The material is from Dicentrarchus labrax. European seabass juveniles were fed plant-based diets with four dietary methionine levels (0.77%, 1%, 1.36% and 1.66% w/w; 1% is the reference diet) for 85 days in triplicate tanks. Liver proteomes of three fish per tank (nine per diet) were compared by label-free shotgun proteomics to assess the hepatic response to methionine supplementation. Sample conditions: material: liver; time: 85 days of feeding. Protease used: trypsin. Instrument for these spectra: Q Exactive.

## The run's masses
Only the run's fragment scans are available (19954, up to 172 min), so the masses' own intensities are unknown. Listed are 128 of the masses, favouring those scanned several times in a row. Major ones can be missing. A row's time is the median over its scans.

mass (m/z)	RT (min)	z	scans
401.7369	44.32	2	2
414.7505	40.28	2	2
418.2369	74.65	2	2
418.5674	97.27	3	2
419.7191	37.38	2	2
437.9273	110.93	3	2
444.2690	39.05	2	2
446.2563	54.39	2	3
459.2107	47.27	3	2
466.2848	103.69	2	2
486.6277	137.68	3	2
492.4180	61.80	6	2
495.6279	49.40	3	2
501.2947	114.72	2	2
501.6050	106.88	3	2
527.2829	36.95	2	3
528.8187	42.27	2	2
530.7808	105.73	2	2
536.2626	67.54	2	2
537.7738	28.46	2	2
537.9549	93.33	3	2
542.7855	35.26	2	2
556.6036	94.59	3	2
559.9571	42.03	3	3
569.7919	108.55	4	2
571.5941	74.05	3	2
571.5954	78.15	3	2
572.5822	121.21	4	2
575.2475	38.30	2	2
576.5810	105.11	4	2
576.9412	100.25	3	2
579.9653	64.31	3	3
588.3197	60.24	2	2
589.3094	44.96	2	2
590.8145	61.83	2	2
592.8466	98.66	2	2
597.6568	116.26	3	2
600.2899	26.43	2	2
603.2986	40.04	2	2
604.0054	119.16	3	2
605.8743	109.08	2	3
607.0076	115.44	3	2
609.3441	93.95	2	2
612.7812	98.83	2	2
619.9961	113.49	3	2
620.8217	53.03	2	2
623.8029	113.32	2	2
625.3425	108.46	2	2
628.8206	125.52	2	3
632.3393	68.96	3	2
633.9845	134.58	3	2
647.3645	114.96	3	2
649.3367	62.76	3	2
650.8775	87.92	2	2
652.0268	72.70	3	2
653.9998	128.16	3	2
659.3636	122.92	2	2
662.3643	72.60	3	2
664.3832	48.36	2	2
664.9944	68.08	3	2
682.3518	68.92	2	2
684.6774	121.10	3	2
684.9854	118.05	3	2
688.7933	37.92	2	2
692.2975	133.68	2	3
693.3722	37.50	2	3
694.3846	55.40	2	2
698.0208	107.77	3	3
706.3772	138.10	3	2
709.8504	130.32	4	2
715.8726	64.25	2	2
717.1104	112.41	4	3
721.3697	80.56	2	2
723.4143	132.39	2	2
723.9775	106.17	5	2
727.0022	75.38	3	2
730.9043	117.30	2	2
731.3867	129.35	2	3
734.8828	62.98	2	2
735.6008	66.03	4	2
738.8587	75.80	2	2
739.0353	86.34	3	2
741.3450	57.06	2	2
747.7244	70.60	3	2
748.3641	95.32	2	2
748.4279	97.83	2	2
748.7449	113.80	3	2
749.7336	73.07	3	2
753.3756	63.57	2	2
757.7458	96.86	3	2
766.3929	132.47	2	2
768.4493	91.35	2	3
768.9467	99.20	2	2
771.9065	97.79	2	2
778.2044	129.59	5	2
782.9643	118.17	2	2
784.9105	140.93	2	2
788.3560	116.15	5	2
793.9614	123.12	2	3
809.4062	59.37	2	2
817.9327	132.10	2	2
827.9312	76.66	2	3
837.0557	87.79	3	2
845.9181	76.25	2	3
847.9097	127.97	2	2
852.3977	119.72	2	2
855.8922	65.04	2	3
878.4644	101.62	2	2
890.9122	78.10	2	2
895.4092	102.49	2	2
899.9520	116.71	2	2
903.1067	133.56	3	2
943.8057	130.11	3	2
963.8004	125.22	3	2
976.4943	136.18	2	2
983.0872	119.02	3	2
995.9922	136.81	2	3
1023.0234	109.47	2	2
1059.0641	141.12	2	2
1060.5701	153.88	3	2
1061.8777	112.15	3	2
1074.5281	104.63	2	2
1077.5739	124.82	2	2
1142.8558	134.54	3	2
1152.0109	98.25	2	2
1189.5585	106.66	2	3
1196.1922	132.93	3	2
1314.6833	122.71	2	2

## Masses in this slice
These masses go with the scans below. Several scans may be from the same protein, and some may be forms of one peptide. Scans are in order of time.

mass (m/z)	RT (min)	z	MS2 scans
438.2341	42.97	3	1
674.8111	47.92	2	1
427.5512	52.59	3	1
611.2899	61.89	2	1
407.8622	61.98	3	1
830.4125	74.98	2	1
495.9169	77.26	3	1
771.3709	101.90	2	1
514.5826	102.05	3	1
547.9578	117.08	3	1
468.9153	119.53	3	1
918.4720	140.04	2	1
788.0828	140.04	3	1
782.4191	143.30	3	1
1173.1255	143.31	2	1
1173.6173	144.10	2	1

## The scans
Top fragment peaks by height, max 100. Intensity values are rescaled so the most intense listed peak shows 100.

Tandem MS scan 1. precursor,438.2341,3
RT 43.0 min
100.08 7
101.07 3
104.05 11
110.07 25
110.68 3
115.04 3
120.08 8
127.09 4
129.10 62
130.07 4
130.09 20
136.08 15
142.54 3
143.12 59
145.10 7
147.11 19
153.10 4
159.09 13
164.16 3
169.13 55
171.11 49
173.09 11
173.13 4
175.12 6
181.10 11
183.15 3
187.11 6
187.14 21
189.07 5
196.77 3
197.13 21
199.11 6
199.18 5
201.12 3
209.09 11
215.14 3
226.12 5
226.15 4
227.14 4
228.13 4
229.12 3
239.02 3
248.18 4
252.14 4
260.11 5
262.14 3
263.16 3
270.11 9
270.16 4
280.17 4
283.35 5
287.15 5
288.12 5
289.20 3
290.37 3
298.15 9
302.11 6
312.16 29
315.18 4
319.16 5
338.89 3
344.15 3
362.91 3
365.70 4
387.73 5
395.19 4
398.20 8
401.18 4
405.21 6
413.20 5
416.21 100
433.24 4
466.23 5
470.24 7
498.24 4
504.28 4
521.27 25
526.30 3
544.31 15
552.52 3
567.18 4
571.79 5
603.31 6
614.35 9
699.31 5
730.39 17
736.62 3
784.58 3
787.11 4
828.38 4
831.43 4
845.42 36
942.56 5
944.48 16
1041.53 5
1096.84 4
Peptide: VATPVDWKPGDK (prob. 99%)
Source protein: Peroxiredoxin-6 (prdx6, A0A8P4KPD6)
Interpreted peaks: y4 416.21; y1-H2O 129.10; a2 143.12; int. PV-CO 169.13; b2 171.11; y7 845.42; int. PVD 312.16; y9²⁺ 521.27; int. PV 197.13; y1-NH3 130.09; y1 147.11; y6 730.39; y8 944.48; y5 544.31; immonium W 159.09; int. TP-H2O 181.10; int. AT 173.09; int. PGD 270.11; y4-H2O 398.20; int. AT-CO 145.10; int. TP 199.11; y11³⁺ 405.21; int. DW 302.11; y3 319.16; y10²⁺ 571.79; y9 1041.53; int. TPVD 413.20; int. PVDW 498.24; y6²⁺ 365.70; b2-H2O 153.10; int. VDW 401.18; int. KP 226.15; y7-NH3 828.38; int. WK 315.18; y2 262.14; y5-H2O 526.30

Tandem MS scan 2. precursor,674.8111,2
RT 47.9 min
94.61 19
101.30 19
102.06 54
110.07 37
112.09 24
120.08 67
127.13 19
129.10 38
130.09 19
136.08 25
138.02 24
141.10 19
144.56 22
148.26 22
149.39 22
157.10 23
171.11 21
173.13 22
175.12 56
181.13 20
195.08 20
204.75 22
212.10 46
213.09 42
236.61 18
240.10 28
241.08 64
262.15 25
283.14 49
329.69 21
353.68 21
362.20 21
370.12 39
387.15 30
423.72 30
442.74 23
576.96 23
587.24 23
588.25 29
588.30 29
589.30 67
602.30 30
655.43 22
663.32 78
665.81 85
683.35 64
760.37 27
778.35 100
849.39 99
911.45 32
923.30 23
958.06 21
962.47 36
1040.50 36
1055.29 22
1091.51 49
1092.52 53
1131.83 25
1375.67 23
Peptide: QEELADC(+57.02)LQSR (prob. 99%)
Source protein: Protein NLRC3 (A0A8P4GJJ2)
Interpreted peaks: y6 778.35; y7 849.39; precursor-H2O²⁺ 665.81; y5 663.32; b2-NH3 241.08; y1 175.12; immonium E 102.06; y9 13C 1092.52; y9 1091.51; b3-NH3 370.12; y8 962.47; b3 387.15; b2-H2O 240.10; y2 262.15; immonium R-NH3 112.09

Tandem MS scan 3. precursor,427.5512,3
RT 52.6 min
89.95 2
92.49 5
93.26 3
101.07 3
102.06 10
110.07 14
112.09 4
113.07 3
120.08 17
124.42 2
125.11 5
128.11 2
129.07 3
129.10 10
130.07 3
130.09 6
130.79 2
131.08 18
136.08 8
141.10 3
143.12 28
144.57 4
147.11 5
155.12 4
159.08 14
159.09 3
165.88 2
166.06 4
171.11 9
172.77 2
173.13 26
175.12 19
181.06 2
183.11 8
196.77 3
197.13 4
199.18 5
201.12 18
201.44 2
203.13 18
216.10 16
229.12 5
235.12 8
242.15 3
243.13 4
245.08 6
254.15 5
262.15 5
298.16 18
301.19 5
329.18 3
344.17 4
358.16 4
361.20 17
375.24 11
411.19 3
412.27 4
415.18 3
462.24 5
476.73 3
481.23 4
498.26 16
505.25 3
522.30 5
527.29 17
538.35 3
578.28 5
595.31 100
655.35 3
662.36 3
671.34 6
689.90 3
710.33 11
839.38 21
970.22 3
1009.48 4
Peptide: LSAGLEDPHWR (prob. 99%)
Source protein: Protein NLRC3 (A0A8P4GJJ2)
Interpreted peaks: y4 595.31; int. GL-CO 143.12; a2 173.13; y6 839.38; y1 175.12; y4²⁺ 298.16; b2 201.12; int. SA-CO 131.08; y2 361.20; y3 498.26; int. SAG 216.10; immonium H 110.07; int. SA 159.08; y5 710.33; immonium E 102.06; int. GL 171.11; b2-H2O 183.11; int. PH 235.12; int. ED 245.08; b3-H2O 254.15; y4-NH3 578.28; a4 301.19; y8 1009.48; y3-NH3 481.23; int. LE 243.13; immonium R-NH3 112.09; y2-NH3 344.17; int. LED 358.16; y8²⁺ 505.25; y6-H2O²⁺ 411.19; y7²⁺ 476.73; int. GLED 415.18; int. AG-CO 101.07; b4 329.18; immonium W 159.09; int. AG 129.07; int. AGL 242.15

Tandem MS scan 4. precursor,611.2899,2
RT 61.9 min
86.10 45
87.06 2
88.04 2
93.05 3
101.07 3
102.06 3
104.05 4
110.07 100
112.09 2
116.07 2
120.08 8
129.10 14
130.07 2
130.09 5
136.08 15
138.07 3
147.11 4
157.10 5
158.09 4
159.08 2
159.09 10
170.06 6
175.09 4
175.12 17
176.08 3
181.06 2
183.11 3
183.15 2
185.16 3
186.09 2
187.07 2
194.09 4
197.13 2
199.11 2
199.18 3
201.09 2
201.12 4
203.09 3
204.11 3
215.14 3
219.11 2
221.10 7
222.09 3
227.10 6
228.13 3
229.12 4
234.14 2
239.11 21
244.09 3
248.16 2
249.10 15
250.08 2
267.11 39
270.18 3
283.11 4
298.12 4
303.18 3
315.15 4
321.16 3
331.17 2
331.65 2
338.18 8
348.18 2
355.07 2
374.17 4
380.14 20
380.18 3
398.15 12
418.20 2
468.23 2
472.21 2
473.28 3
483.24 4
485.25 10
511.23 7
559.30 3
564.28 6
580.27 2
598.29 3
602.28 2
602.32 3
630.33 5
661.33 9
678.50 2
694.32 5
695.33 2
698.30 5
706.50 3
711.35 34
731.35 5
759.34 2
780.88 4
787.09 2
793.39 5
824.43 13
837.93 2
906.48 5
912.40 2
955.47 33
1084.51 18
Peptide: HEMLPEFYR (prob. 99%)
Source protein: TATA-binding protein interacting (TIP20) domain-containing protein (cand1, A0A8C4HK43)
Interpreted peaks: immonium H 110.07; immonium L/I 86.10; b2 267.11; y5 711.35; y7 955.47; a2 239.11; b3-H2O 380.14; y8 1084.51; y1 175.12; immonium Y 136.08; b2-H2O 249.10; y6 824.43; b3 398.15; y3 485.25; immonium F 120.08; y2 338.18; b4 511.23; int. PE 227.10; y5-NH3 694.32; y1-NH3 158.09; a4 483.24; int. PEF 374.17; immonium M 104.05; immonium E 102.06; y2-NH3 321.16; immonium R-NH3 112.09; y3-NH3 468.23; int. PE-CO 199.11; precursor-H2O²⁺ 602.28

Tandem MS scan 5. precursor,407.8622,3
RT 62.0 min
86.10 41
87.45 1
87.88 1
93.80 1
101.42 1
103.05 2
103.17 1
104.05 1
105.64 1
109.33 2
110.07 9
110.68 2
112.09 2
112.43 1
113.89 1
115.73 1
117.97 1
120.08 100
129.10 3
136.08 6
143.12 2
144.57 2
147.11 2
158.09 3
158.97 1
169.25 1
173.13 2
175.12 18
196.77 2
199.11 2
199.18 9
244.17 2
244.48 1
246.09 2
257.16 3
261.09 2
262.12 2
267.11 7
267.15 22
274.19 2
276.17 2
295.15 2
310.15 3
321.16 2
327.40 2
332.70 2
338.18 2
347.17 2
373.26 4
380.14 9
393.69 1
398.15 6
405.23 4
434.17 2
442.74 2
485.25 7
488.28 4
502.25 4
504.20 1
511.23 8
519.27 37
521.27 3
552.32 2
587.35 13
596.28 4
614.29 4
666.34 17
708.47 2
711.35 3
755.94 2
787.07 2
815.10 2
Same neutral mass as scan 4, in a different charge state and at about the same time. Recurring here: that scan's b2, b3, b4, y1, y2, y3 and y5.
Peptide: HEMLPEFYR (prob. 99%)
Source protein: TATA-binding protein interacting (TIP20) domain-containing protein (cand1, A0A8C4HK43)
Interpreted peaks: immonium F 120.08; immonium L/I 86.10; y1 175.12; b3-H2O 380.14; immonium H 110.07; b4 511.23; y3 485.25; b2 267.11; immonium Y 136.08; b3 398.15; y4 614.29; y4-H2O 596.28; y5 711.35; y1-NH3 158.09; immonium R-NH3 112.09; y2-NH3 321.16; y2 338.18; y5-H2O²⁺ 347.17; int. EM 261.09; immonium M 104.05

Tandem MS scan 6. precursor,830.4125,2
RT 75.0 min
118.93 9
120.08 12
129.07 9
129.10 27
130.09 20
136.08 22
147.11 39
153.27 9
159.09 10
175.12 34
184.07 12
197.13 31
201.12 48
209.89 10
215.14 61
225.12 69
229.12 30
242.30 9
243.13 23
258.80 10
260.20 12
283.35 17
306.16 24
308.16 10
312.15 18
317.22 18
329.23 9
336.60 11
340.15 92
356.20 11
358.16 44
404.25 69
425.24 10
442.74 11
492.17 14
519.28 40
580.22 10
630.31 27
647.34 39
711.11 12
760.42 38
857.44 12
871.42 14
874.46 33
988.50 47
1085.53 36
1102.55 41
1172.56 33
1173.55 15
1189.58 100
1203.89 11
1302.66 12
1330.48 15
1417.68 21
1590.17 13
Peptide: ELDLSNNNLQDSGLK (prob. 98%)
Source protein: Protein NLRC3 (A0A8P4GJJ2)
Interpreted peaks: y11 1189.58; b3-H2O 340.15; y4 404.25; b2-H2O 225.12; a2 215.14; int. LS 201.12; y9 988.50; b3 358.16; y10 1102.55; y5 519.28; y6 647.34; y1 147.11; y7 760.42; y10-NH3 1085.53; y8 874.46; y11-NH3 1172.56; int. LD 229.12; y1-H2O 129.10; y6-NH3 630.31; b2 243.13; y13 1417.68; y1-NH3 130.09; y3 317.22; y12 1302.66; y8-NH3 857.44; y2 260.20

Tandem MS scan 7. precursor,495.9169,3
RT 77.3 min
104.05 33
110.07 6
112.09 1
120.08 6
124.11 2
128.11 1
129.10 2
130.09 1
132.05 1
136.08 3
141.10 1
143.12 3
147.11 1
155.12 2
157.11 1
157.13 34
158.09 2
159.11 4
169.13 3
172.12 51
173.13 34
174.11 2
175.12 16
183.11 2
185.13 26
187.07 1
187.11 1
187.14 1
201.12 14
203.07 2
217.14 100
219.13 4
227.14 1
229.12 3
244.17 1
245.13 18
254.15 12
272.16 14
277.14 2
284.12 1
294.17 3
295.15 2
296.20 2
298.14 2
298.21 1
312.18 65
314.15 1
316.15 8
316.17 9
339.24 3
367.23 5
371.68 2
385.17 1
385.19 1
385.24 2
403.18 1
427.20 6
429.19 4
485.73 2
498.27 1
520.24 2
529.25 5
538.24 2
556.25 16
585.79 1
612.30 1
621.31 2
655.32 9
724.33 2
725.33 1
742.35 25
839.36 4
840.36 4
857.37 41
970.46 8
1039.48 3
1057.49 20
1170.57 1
Peptide: MIALSIDSVEDHR (prob. 99%)
Source protein: Peroxiredoxin-6 (prdx6, A0A8P4KPD6)
Interpreted peaks: a2 217.14; y2 312.18; y7 857.37; int. IA-CO 157.13; int. LS-CO 173.13; immonium M 104.05; int. IA 185.13; y6 742.35; y9 1057.49; b2 245.13; y1 175.12; y4 556.25; int. LS 201.12; int. ALS 272.16; int. ALS-H2O 254.15; b3 316.17; y5 655.32; y8 970.46; int. SID 316.15; immonium H 110.07; y3 427.20; y9²⁺ 529.25; y7-H2O 839.36; int. SV-CO 159.11; y7²⁺ 429.19; y2-H2O 294.17; int. ID 229.12; y9-H2O 1039.48; y6-H2O 724.33; y11²⁺ 621.31; y1-NH3 158.09; int. LS-H2O 183.11; y2-NH3 295.15; y9-H2O²⁺ 520.24; int. SID-H2O 298.14; int. IALS 385.24; y6²⁺ 371.68; y8²⁺ 485.73; y4-H2O 538.24; int. DS 203.07; immonium R-NH3 112.09; y10 1170.57; int. SV 187.11; y10²⁺ 585.79; b5-H2O 498.27; y6-NH3 725.33; int. IAL 298.21; y11-H2O²⁺ 612.30; y1-H2O 157.11; int. SIDS 403.18

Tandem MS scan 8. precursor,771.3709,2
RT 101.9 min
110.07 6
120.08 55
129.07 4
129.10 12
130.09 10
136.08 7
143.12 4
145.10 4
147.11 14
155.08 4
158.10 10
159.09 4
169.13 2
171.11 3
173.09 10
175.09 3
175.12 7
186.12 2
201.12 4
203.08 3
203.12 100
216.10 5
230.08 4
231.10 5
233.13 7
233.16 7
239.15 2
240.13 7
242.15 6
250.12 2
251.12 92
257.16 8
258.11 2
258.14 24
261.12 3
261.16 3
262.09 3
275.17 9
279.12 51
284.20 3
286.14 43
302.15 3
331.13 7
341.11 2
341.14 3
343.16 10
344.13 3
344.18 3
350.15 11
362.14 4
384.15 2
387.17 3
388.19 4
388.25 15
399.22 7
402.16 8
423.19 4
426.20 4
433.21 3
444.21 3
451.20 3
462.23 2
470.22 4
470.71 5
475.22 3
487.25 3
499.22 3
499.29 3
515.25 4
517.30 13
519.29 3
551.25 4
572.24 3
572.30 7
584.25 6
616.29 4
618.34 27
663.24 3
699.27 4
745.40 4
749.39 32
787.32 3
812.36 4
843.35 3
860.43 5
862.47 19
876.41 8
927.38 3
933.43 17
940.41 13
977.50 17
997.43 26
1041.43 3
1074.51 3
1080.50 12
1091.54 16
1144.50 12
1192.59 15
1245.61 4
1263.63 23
Peptide: FMATNDLMTELQK (prob. 99%)
Source protein: TATA-binding protein interacting (TIP20) domain-containing protein (cand1, A0A8C4HK43)
Interpreted peaks: a2 251.12; immonium F 120.08; b2 279.12; y6 749.39; y5 618.34; y2-NH3 258.14; y11 1263.63; y7 862.47; y8 977.50; y9 1091.54; y3 388.25; y10 1192.59; y1 147.11; y4 517.30; y1-H2O 129.10; b3 350.15; int. NDL 343.16; y1-NH3 130.09; int. AT 173.09; y2 275.17; int. ATND 402.16; y2-H2O 257.16; int. TND 331.13; int. LQ 242.15; int. TE 231.10; int. TN 216.10; int. AT-CO 145.10; int. ND 230.08; y11-H2O 1245.61; int. MTE 362.14; int. AT-H2O 155.08; b6-NH3 663.24; int. TNDL 444.21; int. MTE-H2O 344.13; y4-H2O 499.29; int. MA 203.08; int. TEL 344.18; y9-NH3 1074.51; int. LMTE 475.22; int. MA-CO 175.09; b4 451.20

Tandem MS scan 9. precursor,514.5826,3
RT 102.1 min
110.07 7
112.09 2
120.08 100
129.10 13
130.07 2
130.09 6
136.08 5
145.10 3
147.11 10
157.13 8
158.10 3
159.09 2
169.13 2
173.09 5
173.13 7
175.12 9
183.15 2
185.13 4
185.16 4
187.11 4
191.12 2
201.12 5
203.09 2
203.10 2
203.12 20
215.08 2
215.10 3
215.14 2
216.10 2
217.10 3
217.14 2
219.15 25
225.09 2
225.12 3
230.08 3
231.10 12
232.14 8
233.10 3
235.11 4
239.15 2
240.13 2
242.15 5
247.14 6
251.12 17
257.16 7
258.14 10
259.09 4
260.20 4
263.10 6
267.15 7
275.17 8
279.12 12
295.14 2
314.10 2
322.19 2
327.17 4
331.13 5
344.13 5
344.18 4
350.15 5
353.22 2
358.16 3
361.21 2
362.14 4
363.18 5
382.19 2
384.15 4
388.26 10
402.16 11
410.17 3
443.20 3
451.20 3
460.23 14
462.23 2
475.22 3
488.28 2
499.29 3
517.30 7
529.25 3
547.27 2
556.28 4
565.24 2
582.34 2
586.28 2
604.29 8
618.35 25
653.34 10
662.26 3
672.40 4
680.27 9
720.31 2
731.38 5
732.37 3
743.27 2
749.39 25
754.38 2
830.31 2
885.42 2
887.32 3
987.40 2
Same neutral mass as scan 8, in a different charge state and at about the same time. Shared peaks include that scan's b3, b4, y1, y2, y3, y4, y5 and y6.
Peptide: FMATNDLMTELQK (prob. 99%)
Source protein: TATA-binding protein interacting (TIP20) domain-containing protein (cand1, A0A8C4HK43)
Interpreted peaks: immonium F 120.08; y6 749.39; y5 618.35; a2 251.12; y1-H2O 129.10; int. TE 231.10; b2 279.12; int. ATND 402.16; y1 147.11; y2-NH3 258.14; y3 388.26; b6 680.27; y2 275.17; y2-H2O 257.16; y4 517.30; y1-NH3 130.09; int. LQ 242.15; y6-H2O 731.38; int. TND 331.13; b3 350.15; int. MTE-H2O 344.13; int. AT 173.09; int. MTE 362.14; int. TEL 344.18; b6-H2O 662.26; int. LMTE 475.22; int. AT-CO 145.10; int. ND 230.08; int. MT 233.10; b4 451.20; y4-H2O 499.29; y6-NH3 732.37; int. TE-CO 203.10; int. MT-H2O 215.08; int. TN 216.10; int. MA 203.09; b5 565.24

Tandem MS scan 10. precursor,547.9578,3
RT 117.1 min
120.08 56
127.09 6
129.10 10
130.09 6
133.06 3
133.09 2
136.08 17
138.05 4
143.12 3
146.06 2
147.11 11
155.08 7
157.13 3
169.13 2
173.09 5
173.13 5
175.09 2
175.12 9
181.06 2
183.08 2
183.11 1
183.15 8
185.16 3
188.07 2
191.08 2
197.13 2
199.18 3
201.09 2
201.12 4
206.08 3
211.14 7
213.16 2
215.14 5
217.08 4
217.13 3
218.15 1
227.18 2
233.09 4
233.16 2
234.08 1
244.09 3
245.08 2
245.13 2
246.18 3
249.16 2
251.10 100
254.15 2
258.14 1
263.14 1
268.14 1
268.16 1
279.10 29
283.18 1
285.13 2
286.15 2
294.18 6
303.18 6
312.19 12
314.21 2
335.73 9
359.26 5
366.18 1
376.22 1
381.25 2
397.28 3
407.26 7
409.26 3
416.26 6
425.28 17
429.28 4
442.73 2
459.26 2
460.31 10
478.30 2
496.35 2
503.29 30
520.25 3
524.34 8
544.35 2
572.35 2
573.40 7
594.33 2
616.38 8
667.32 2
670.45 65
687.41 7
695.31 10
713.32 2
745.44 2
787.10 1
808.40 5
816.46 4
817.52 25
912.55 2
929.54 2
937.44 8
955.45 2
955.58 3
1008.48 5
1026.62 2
Peptide: EAVEHFLEALSLQR (prob. 99%)
Source protein: Peroxisomal targeting signal 1 receptor (pex5, A0A8C4E611)
Interpreted peaks: immonium F 120.08; y4 503.29; b6-H2O 695.31; y1 175.12; y5 616.38; b8-H2O 937.44; y6 687.41; y3 416.26; y2 303.18; b7-H2O 808.40; b9-H2O 1008.48; a2 173.09; y7 816.46; y2-NH3 286.15; b6 713.32; b2 201.09; y8 929.54; b8 955.45; int. LSL 314.21; b2-H2O 183.08; int. VEH 366.18
Probable second peptide in the scan: DYFPITLVK/2 at m/z 548.31, with y1 147.11; y2 246.18; b2 279.10; y3 359.26; y4 460.31; y5 573.40; y6 670.45; y7 817.52

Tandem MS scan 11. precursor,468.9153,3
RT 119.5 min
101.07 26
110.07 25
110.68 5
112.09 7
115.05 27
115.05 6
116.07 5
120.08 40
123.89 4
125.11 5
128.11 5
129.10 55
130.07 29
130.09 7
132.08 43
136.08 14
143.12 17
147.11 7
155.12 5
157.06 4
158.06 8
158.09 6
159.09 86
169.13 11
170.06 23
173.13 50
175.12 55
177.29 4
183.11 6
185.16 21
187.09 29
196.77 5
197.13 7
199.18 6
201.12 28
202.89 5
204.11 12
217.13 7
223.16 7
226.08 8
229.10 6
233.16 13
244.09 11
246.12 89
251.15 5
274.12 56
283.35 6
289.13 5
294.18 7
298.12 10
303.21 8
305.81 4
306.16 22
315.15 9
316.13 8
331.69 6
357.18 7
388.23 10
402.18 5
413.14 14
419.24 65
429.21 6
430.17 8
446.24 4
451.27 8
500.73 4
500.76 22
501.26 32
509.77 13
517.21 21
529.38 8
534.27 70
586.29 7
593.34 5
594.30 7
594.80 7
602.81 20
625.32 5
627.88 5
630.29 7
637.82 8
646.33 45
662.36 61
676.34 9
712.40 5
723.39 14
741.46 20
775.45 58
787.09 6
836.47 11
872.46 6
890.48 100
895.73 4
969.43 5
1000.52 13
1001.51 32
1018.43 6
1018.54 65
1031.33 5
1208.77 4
Peptide: ISWQDLKDLMR (prob. 99%)
Source protein: Serine/arginine-rich splicing factor 5 (srsf5a, A0A8P4KME3)
Interpreted peaks: y7 890.48; int. SW-CO 246.12; immonium W 159.09; y4 534.27; y3 419.24; y8 1018.54; y5 662.36; y6 775.45; int. SW 274.12; y1 175.12; a2 173.13; y10²⁺ 646.33; y8-NH3 1001.51; y8-NH3²⁺ 501.26; b2 201.12; immonium Q 101.07; y2 306.16; y8-H2O²⁺ 500.76; int. SWQD 517.21; y9²⁺ 602.81; y8²⁺ 509.77; y8-H2O 1000.52; int. QD 244.09; y6²⁺ 388.23; int. WQ 315.15; int. WQD 430.17; y9-NH3²⁺ 13C 594.80; y9-NH3²⁺ 594.30; immonium R-NH3 112.09; b5 630.29; int. QDL 357.18; y5²⁺ 331.69; y7-H2O 872.46; y1-NH3 158.09; b2-H2O 183.11; int. SWQ 402.18; y2-NH3 289.13

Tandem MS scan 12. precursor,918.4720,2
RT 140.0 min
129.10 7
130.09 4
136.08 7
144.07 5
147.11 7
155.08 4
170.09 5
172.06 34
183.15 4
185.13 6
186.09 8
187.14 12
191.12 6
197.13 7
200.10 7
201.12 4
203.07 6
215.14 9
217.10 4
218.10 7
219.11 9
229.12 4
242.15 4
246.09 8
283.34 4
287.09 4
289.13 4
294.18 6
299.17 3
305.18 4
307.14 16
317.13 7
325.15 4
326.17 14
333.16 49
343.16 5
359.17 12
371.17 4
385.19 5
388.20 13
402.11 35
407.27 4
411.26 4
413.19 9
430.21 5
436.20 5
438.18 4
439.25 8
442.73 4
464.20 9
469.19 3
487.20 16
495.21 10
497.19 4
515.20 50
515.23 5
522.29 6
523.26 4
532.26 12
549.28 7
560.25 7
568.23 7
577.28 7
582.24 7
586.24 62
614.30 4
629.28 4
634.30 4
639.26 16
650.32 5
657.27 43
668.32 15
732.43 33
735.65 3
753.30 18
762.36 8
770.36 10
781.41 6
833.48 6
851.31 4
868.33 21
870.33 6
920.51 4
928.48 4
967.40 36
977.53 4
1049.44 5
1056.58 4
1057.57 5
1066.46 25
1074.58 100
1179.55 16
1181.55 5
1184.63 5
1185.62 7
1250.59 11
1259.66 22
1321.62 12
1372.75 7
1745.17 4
Peptide: FANMLGQPGSTPLDLFK (prob. 99%)
Source protein: Pre-mRNA-processing factor 40 homolog A (prpf40a, A0A8C4DKJ6)
Interpreted peaks: y10 1074.58; b3 333.16; y6 732.43; y12 1259.66; int. PLD 326.17; int. NML 359.17; b4 464.20; b2 219.11; b7 762.36; int. PLDL 439.25; a5 549.28; b5 577.28; y1-H2O 129.10; y1 147.11; int. ANM 317.13; y13 1372.75; b5-NH3 560.25; y11-NH3 1185.62; y7 833.48; y4 522.29; y2 294.18; a2 191.12; int. PGST 343.16; y10-H2O 13C 1057.57; int. ANML 430.21; y11-H2O 1184.63; a4 436.20; y3 407.27; y8 920.51; y10-H2O 1056.58; b6 634.30; y9 977.53; y1-NH3 130.09; int. LGQ 299.17

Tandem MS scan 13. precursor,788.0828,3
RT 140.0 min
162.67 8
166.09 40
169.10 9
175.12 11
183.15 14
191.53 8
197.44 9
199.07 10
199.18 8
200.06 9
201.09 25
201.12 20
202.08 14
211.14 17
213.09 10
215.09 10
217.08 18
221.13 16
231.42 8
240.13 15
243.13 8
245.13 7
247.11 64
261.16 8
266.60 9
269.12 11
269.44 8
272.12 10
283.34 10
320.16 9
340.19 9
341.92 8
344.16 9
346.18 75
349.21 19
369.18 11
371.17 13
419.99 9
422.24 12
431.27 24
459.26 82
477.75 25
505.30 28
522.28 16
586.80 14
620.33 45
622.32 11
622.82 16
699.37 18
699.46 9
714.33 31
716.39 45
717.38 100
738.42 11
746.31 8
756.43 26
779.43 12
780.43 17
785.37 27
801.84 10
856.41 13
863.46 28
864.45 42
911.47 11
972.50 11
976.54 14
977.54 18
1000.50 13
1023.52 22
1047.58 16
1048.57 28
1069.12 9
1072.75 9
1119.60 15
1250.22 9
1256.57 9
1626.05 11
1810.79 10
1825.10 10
Peptide: VM(+15.99)VIPSLSEAEAAALFPN(+0.98)GVTTK (prob. 90%)
Source protein: Peroxiredoxin-6 (prdx6, A0A8P4KPD6)
Interpreted peaks: y7 717.38; b4 459.26; b3 346.18; b2 247.11; y6 620.33; y8 864.45; y10 1048.57; y5 505.30; b7 756.43; int. EA 201.09; a4 431.27; int. SL 201.12; y3 349.21; y7-H2O 699.37; int. SE 217.08; y9 977.54; int. IP 211.14; y11 1119.60; int. IP-CO 183.15; b7-H2O 738.42; b9 972.50; int. PN(+0.98)GV 369.18; int. PN(+0.98) 213.09; int. AEA 272.12; int. SE-H2O 199.07; int. LF 261.16; int. FP 245.13

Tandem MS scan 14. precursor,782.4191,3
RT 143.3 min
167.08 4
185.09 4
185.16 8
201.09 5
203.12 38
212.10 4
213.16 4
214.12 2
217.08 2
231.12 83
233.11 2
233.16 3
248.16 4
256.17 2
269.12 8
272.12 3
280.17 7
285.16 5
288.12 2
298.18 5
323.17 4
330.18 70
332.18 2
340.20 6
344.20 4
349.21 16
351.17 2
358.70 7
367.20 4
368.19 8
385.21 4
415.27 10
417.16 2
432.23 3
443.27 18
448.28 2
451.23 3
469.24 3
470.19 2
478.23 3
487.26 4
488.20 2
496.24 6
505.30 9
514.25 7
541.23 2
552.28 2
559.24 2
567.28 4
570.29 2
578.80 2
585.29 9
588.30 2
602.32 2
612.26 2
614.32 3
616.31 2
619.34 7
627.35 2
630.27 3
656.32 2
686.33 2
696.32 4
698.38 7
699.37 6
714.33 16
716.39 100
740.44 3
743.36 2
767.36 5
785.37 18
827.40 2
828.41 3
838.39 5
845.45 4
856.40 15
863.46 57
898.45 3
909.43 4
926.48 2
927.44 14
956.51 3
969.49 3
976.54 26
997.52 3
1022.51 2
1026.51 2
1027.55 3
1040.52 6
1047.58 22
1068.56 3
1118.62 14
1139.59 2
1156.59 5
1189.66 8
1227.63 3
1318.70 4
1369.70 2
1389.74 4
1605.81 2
Peptide: VMVIPSLSEAEAAALFPNGVTTK (prob. 99%)
Source protein: Peroxiredoxin-6 (prdx6, A0A8P4KPD6)
Interpreted peaks: y7 716.39; b2 231.12; b3 330.18; y8 863.46; a2 203.12; y9 976.54; y10 1047.58; b4 443.27; y3 349.21; y11 1118.62; a4 415.27; y5 505.30; int. PSLSEA 585.29; int. PNGV 368.19; y12 1189.66; int. VI-CO 185.16; int. PNG 269.12; y6 619.34; y7²⁺ 358.70; y7-H2O 698.38; int. IPS-H2O 280.17; int. PSLSE 514.25; b11 1156.59; int. EA 201.09; int. IPS 298.18; int. PSLS 385.21; int. PS 185.09; y8-H2O 845.45; y13 1318.70; int. MVI 344.20; int. PS-H2O 167.08; int. PN 212.10; y14 1389.74; int. VI 213.16; y2 248.16; int. AEA 272.12; int. PNGVT 469.24; b12 1227.63; y8²⁺ 432.23; b7 740.44; b10 1027.55; b9 956.51; int. SEA 288.12; y4 448.28; int. SEAE 417.16; b6 627.35; int. AAA 214.12; int. PNGVTT 570.29; y3-NH3 332.18; int. SE 217.08; y16 1605.81; b14 1369.70; y6-NH3 602.32; int. AAL 256.17

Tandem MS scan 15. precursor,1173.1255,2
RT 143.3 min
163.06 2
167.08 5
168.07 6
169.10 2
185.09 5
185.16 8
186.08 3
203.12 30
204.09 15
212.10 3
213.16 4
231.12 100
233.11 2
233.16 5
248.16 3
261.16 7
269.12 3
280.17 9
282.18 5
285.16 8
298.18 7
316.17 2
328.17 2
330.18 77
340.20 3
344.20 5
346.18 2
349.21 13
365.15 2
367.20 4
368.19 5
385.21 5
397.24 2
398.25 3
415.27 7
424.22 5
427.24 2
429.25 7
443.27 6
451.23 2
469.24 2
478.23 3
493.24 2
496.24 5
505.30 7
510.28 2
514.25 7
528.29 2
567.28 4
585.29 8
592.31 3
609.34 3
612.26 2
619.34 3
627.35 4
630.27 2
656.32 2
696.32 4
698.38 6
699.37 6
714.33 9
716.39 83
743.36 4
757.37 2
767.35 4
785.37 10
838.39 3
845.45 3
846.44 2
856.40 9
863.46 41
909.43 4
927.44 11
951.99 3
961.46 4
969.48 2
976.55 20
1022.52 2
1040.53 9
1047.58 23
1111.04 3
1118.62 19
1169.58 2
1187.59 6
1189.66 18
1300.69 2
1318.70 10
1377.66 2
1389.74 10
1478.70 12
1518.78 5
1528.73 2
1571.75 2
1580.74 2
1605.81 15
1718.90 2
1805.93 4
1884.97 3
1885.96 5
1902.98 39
Same neutral mass as scan 14, at another charge and at about the same time. The peaks in common include scan 14's y8, y9, y10, y11, y12, y13, y14 and y16.
Peptide: VMVIPSLSEAEAAALFPNGVTTK (prob. 99%)
Source protein: Peroxiredoxin-6 (prdx6, A0A8P4KPD6)
Interpreted peaks: b2 231.12; y7 716.39; b3 330.18; y8 863.46; y19 1902.98; a2 203.12; y10 1047.58; y9 976.55; y11 1118.62; y12 1189.66; y16 1605.81; y3 349.21; y14 1389.74; y13 1318.70; int. IPS-H2O 280.17; int. PSLSEA 585.29; int. VI-CO 185.16; a4 415.27; int. ALFP 429.25; int. LF 261.16; int. IPS 298.18; int. PSLSE 514.25; y5 505.30; y7-NH3 699.37; b4 443.27; y7-H2O 698.38; int. PS 185.09; int. PSLS 385.21; int. PS-H2O 167.08; int. LF-CO 233.16; y15 1518.78; int. PNGV 368.19; y19-NH3 1885.96; int. MVI 344.20; b6 627.35; int. VI 213.16; y18 1805.93; y6 619.34; y19-H2O 1884.97; int. PNG 269.12; b6-H2O 609.34; y19²⁺ 951.99; y8-H2O 845.45; y2 248.16; int. PN 212.10; int. PNGVT 469.24; y17 1718.90; y8-NH3 846.44; y13-H2O 1300.69; int. VIPS 397.24

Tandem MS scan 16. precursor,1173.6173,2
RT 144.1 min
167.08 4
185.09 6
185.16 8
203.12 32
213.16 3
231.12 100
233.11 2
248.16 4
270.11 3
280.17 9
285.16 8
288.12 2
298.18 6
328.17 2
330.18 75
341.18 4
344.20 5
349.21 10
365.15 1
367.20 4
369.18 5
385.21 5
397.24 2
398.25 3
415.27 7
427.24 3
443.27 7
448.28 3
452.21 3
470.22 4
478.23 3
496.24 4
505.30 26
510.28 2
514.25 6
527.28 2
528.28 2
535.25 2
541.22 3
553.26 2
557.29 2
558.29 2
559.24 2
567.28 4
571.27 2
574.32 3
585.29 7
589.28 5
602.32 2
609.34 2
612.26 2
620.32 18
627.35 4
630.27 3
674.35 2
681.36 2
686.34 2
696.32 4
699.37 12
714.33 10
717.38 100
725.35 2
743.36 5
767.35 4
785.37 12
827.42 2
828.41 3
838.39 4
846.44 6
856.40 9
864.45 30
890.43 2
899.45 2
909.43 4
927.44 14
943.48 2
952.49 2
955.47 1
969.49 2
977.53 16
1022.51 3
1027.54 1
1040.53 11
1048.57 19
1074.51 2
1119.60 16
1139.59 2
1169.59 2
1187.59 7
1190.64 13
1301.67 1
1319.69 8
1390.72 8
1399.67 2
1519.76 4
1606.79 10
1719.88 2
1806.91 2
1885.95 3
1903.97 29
Against scan 15, this peptide measures about 0.98 Da heavier. The peaks in common include that scan's b2, b3, b4, b6, y2, y3 and y5. Moved by the same mass: scan 15's y6 to 620.32, y7 to 717.38, y8 to 864.45, y9 to 977.53, y10 to 1048.57.
Peptide: VMVIPSLSEAEAAALFPN(+0.98)GVTTK (prob. 99%)
Source protein: Peroxiredoxin-6 (prdx6, A0A8P4KPD6)
Interpreted peaks: b2 231.12; y7 717.38; b3 330.18; a2 203.12; y8 864.45; y19 1903.97; y5 505.30; y10 1048.57; y6 620.32; y11 1119.60; y9 977.53; y12 1190.64; y7-H2O 699.37; y3 349.21; y16 1606.79; int. IPS-H2O 280.17; y14 1390.72; y13 1319.69; int. VI-CO 185.16; a4 415.27; int. PSLSEA 585.29; b4 443.27; int. IPS 298.18; int. PS 185.09; y8-H2O 846.44; int. PSLSE 514.25; int. PSLS 385.21; int. MVI 344.20; int. PN(+0.98)GV 369.18; int. PS-H2O 167.08; y15 1519.76; b6 627.35; int. PN(+0.98)GVT 470.22; y2 248.16; y19-H2O 1885.95; int. PN(+0.98)G 270.11; y4 448.28; int. VI 213.16; b6-H2O 609.34; y18 1806.91; y17 1719.88; y6-H2O 602.32; int. SEA 288.12; int. PN(+0.98)GVTT 571.27; y19²⁺ 952.49; y19-H2O²⁺ 943.48; int. VIPS 397.24; y13-H2O 1301.67

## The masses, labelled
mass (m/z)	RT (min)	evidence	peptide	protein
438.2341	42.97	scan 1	VATPVDWKPGDK	prdx6
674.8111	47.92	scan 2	QEELADC(+57.02)LQSR	Protein NLRC3 (A0A8P4GJJ2)
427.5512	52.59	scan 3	LSAGLEDPHWR	Protein NLRC3 (A0A8P4GJJ2)
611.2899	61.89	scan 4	HEMLPEFYR	cand1
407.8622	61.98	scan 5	HEMLPEFYR	cand1
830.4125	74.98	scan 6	ELDLSNNNLQDSGLK	Protein NLRC3 (A0A8P4GJJ2)
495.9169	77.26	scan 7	MIALSIDSVEDHR	prdx6
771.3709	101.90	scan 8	FMATNDLMTELQK	cand1
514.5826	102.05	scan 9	FMATNDLMTELQK	cand1
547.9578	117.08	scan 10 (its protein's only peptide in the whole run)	EAVEHFLEALSLQR	pex5 (rests on one peptide)
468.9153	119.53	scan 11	ISWQDLKDLMR	srsf5a
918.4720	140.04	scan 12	FANMLGQPGSTPLDLFK	prpf40a
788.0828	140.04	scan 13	VM(+15.99)VIPSLSEAEAAALFPN(+0.98)GVTTK	prdx6
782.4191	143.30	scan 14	VMVIPSLSEAEAAALFPNGVTTK	prdx6
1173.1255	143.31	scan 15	VMVIPSLSEAEAAALFPNGVTTK	prdx6
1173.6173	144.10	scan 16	VMVIPSLSEAEAAALFPN(+0.98)GVTTK	prdx6

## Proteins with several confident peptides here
- Scans 1, 7, 13, 14, 15 and 16: 3 peptides of Peroxiredoxin-6 (prdx6, A0A8P4KPD6). These scans cover residues 67-79 and 173-207 of its 221 residues.
- Scans 2, 3 and 6: 3 peptides of Protein NLRC3 (A0A8P4GJJ2). These scans cover residues 176-186, 814-828 and 1003-1013 of its 1210 residues.
- Scans 4, 5, 8 and 9: 2 peptides of TATA-binding protein interacting (TIP20) domain-containing protein (cand1, A0A8C4HK43). These scans cover residues 24-36 and 365-373 of its 1234 residues.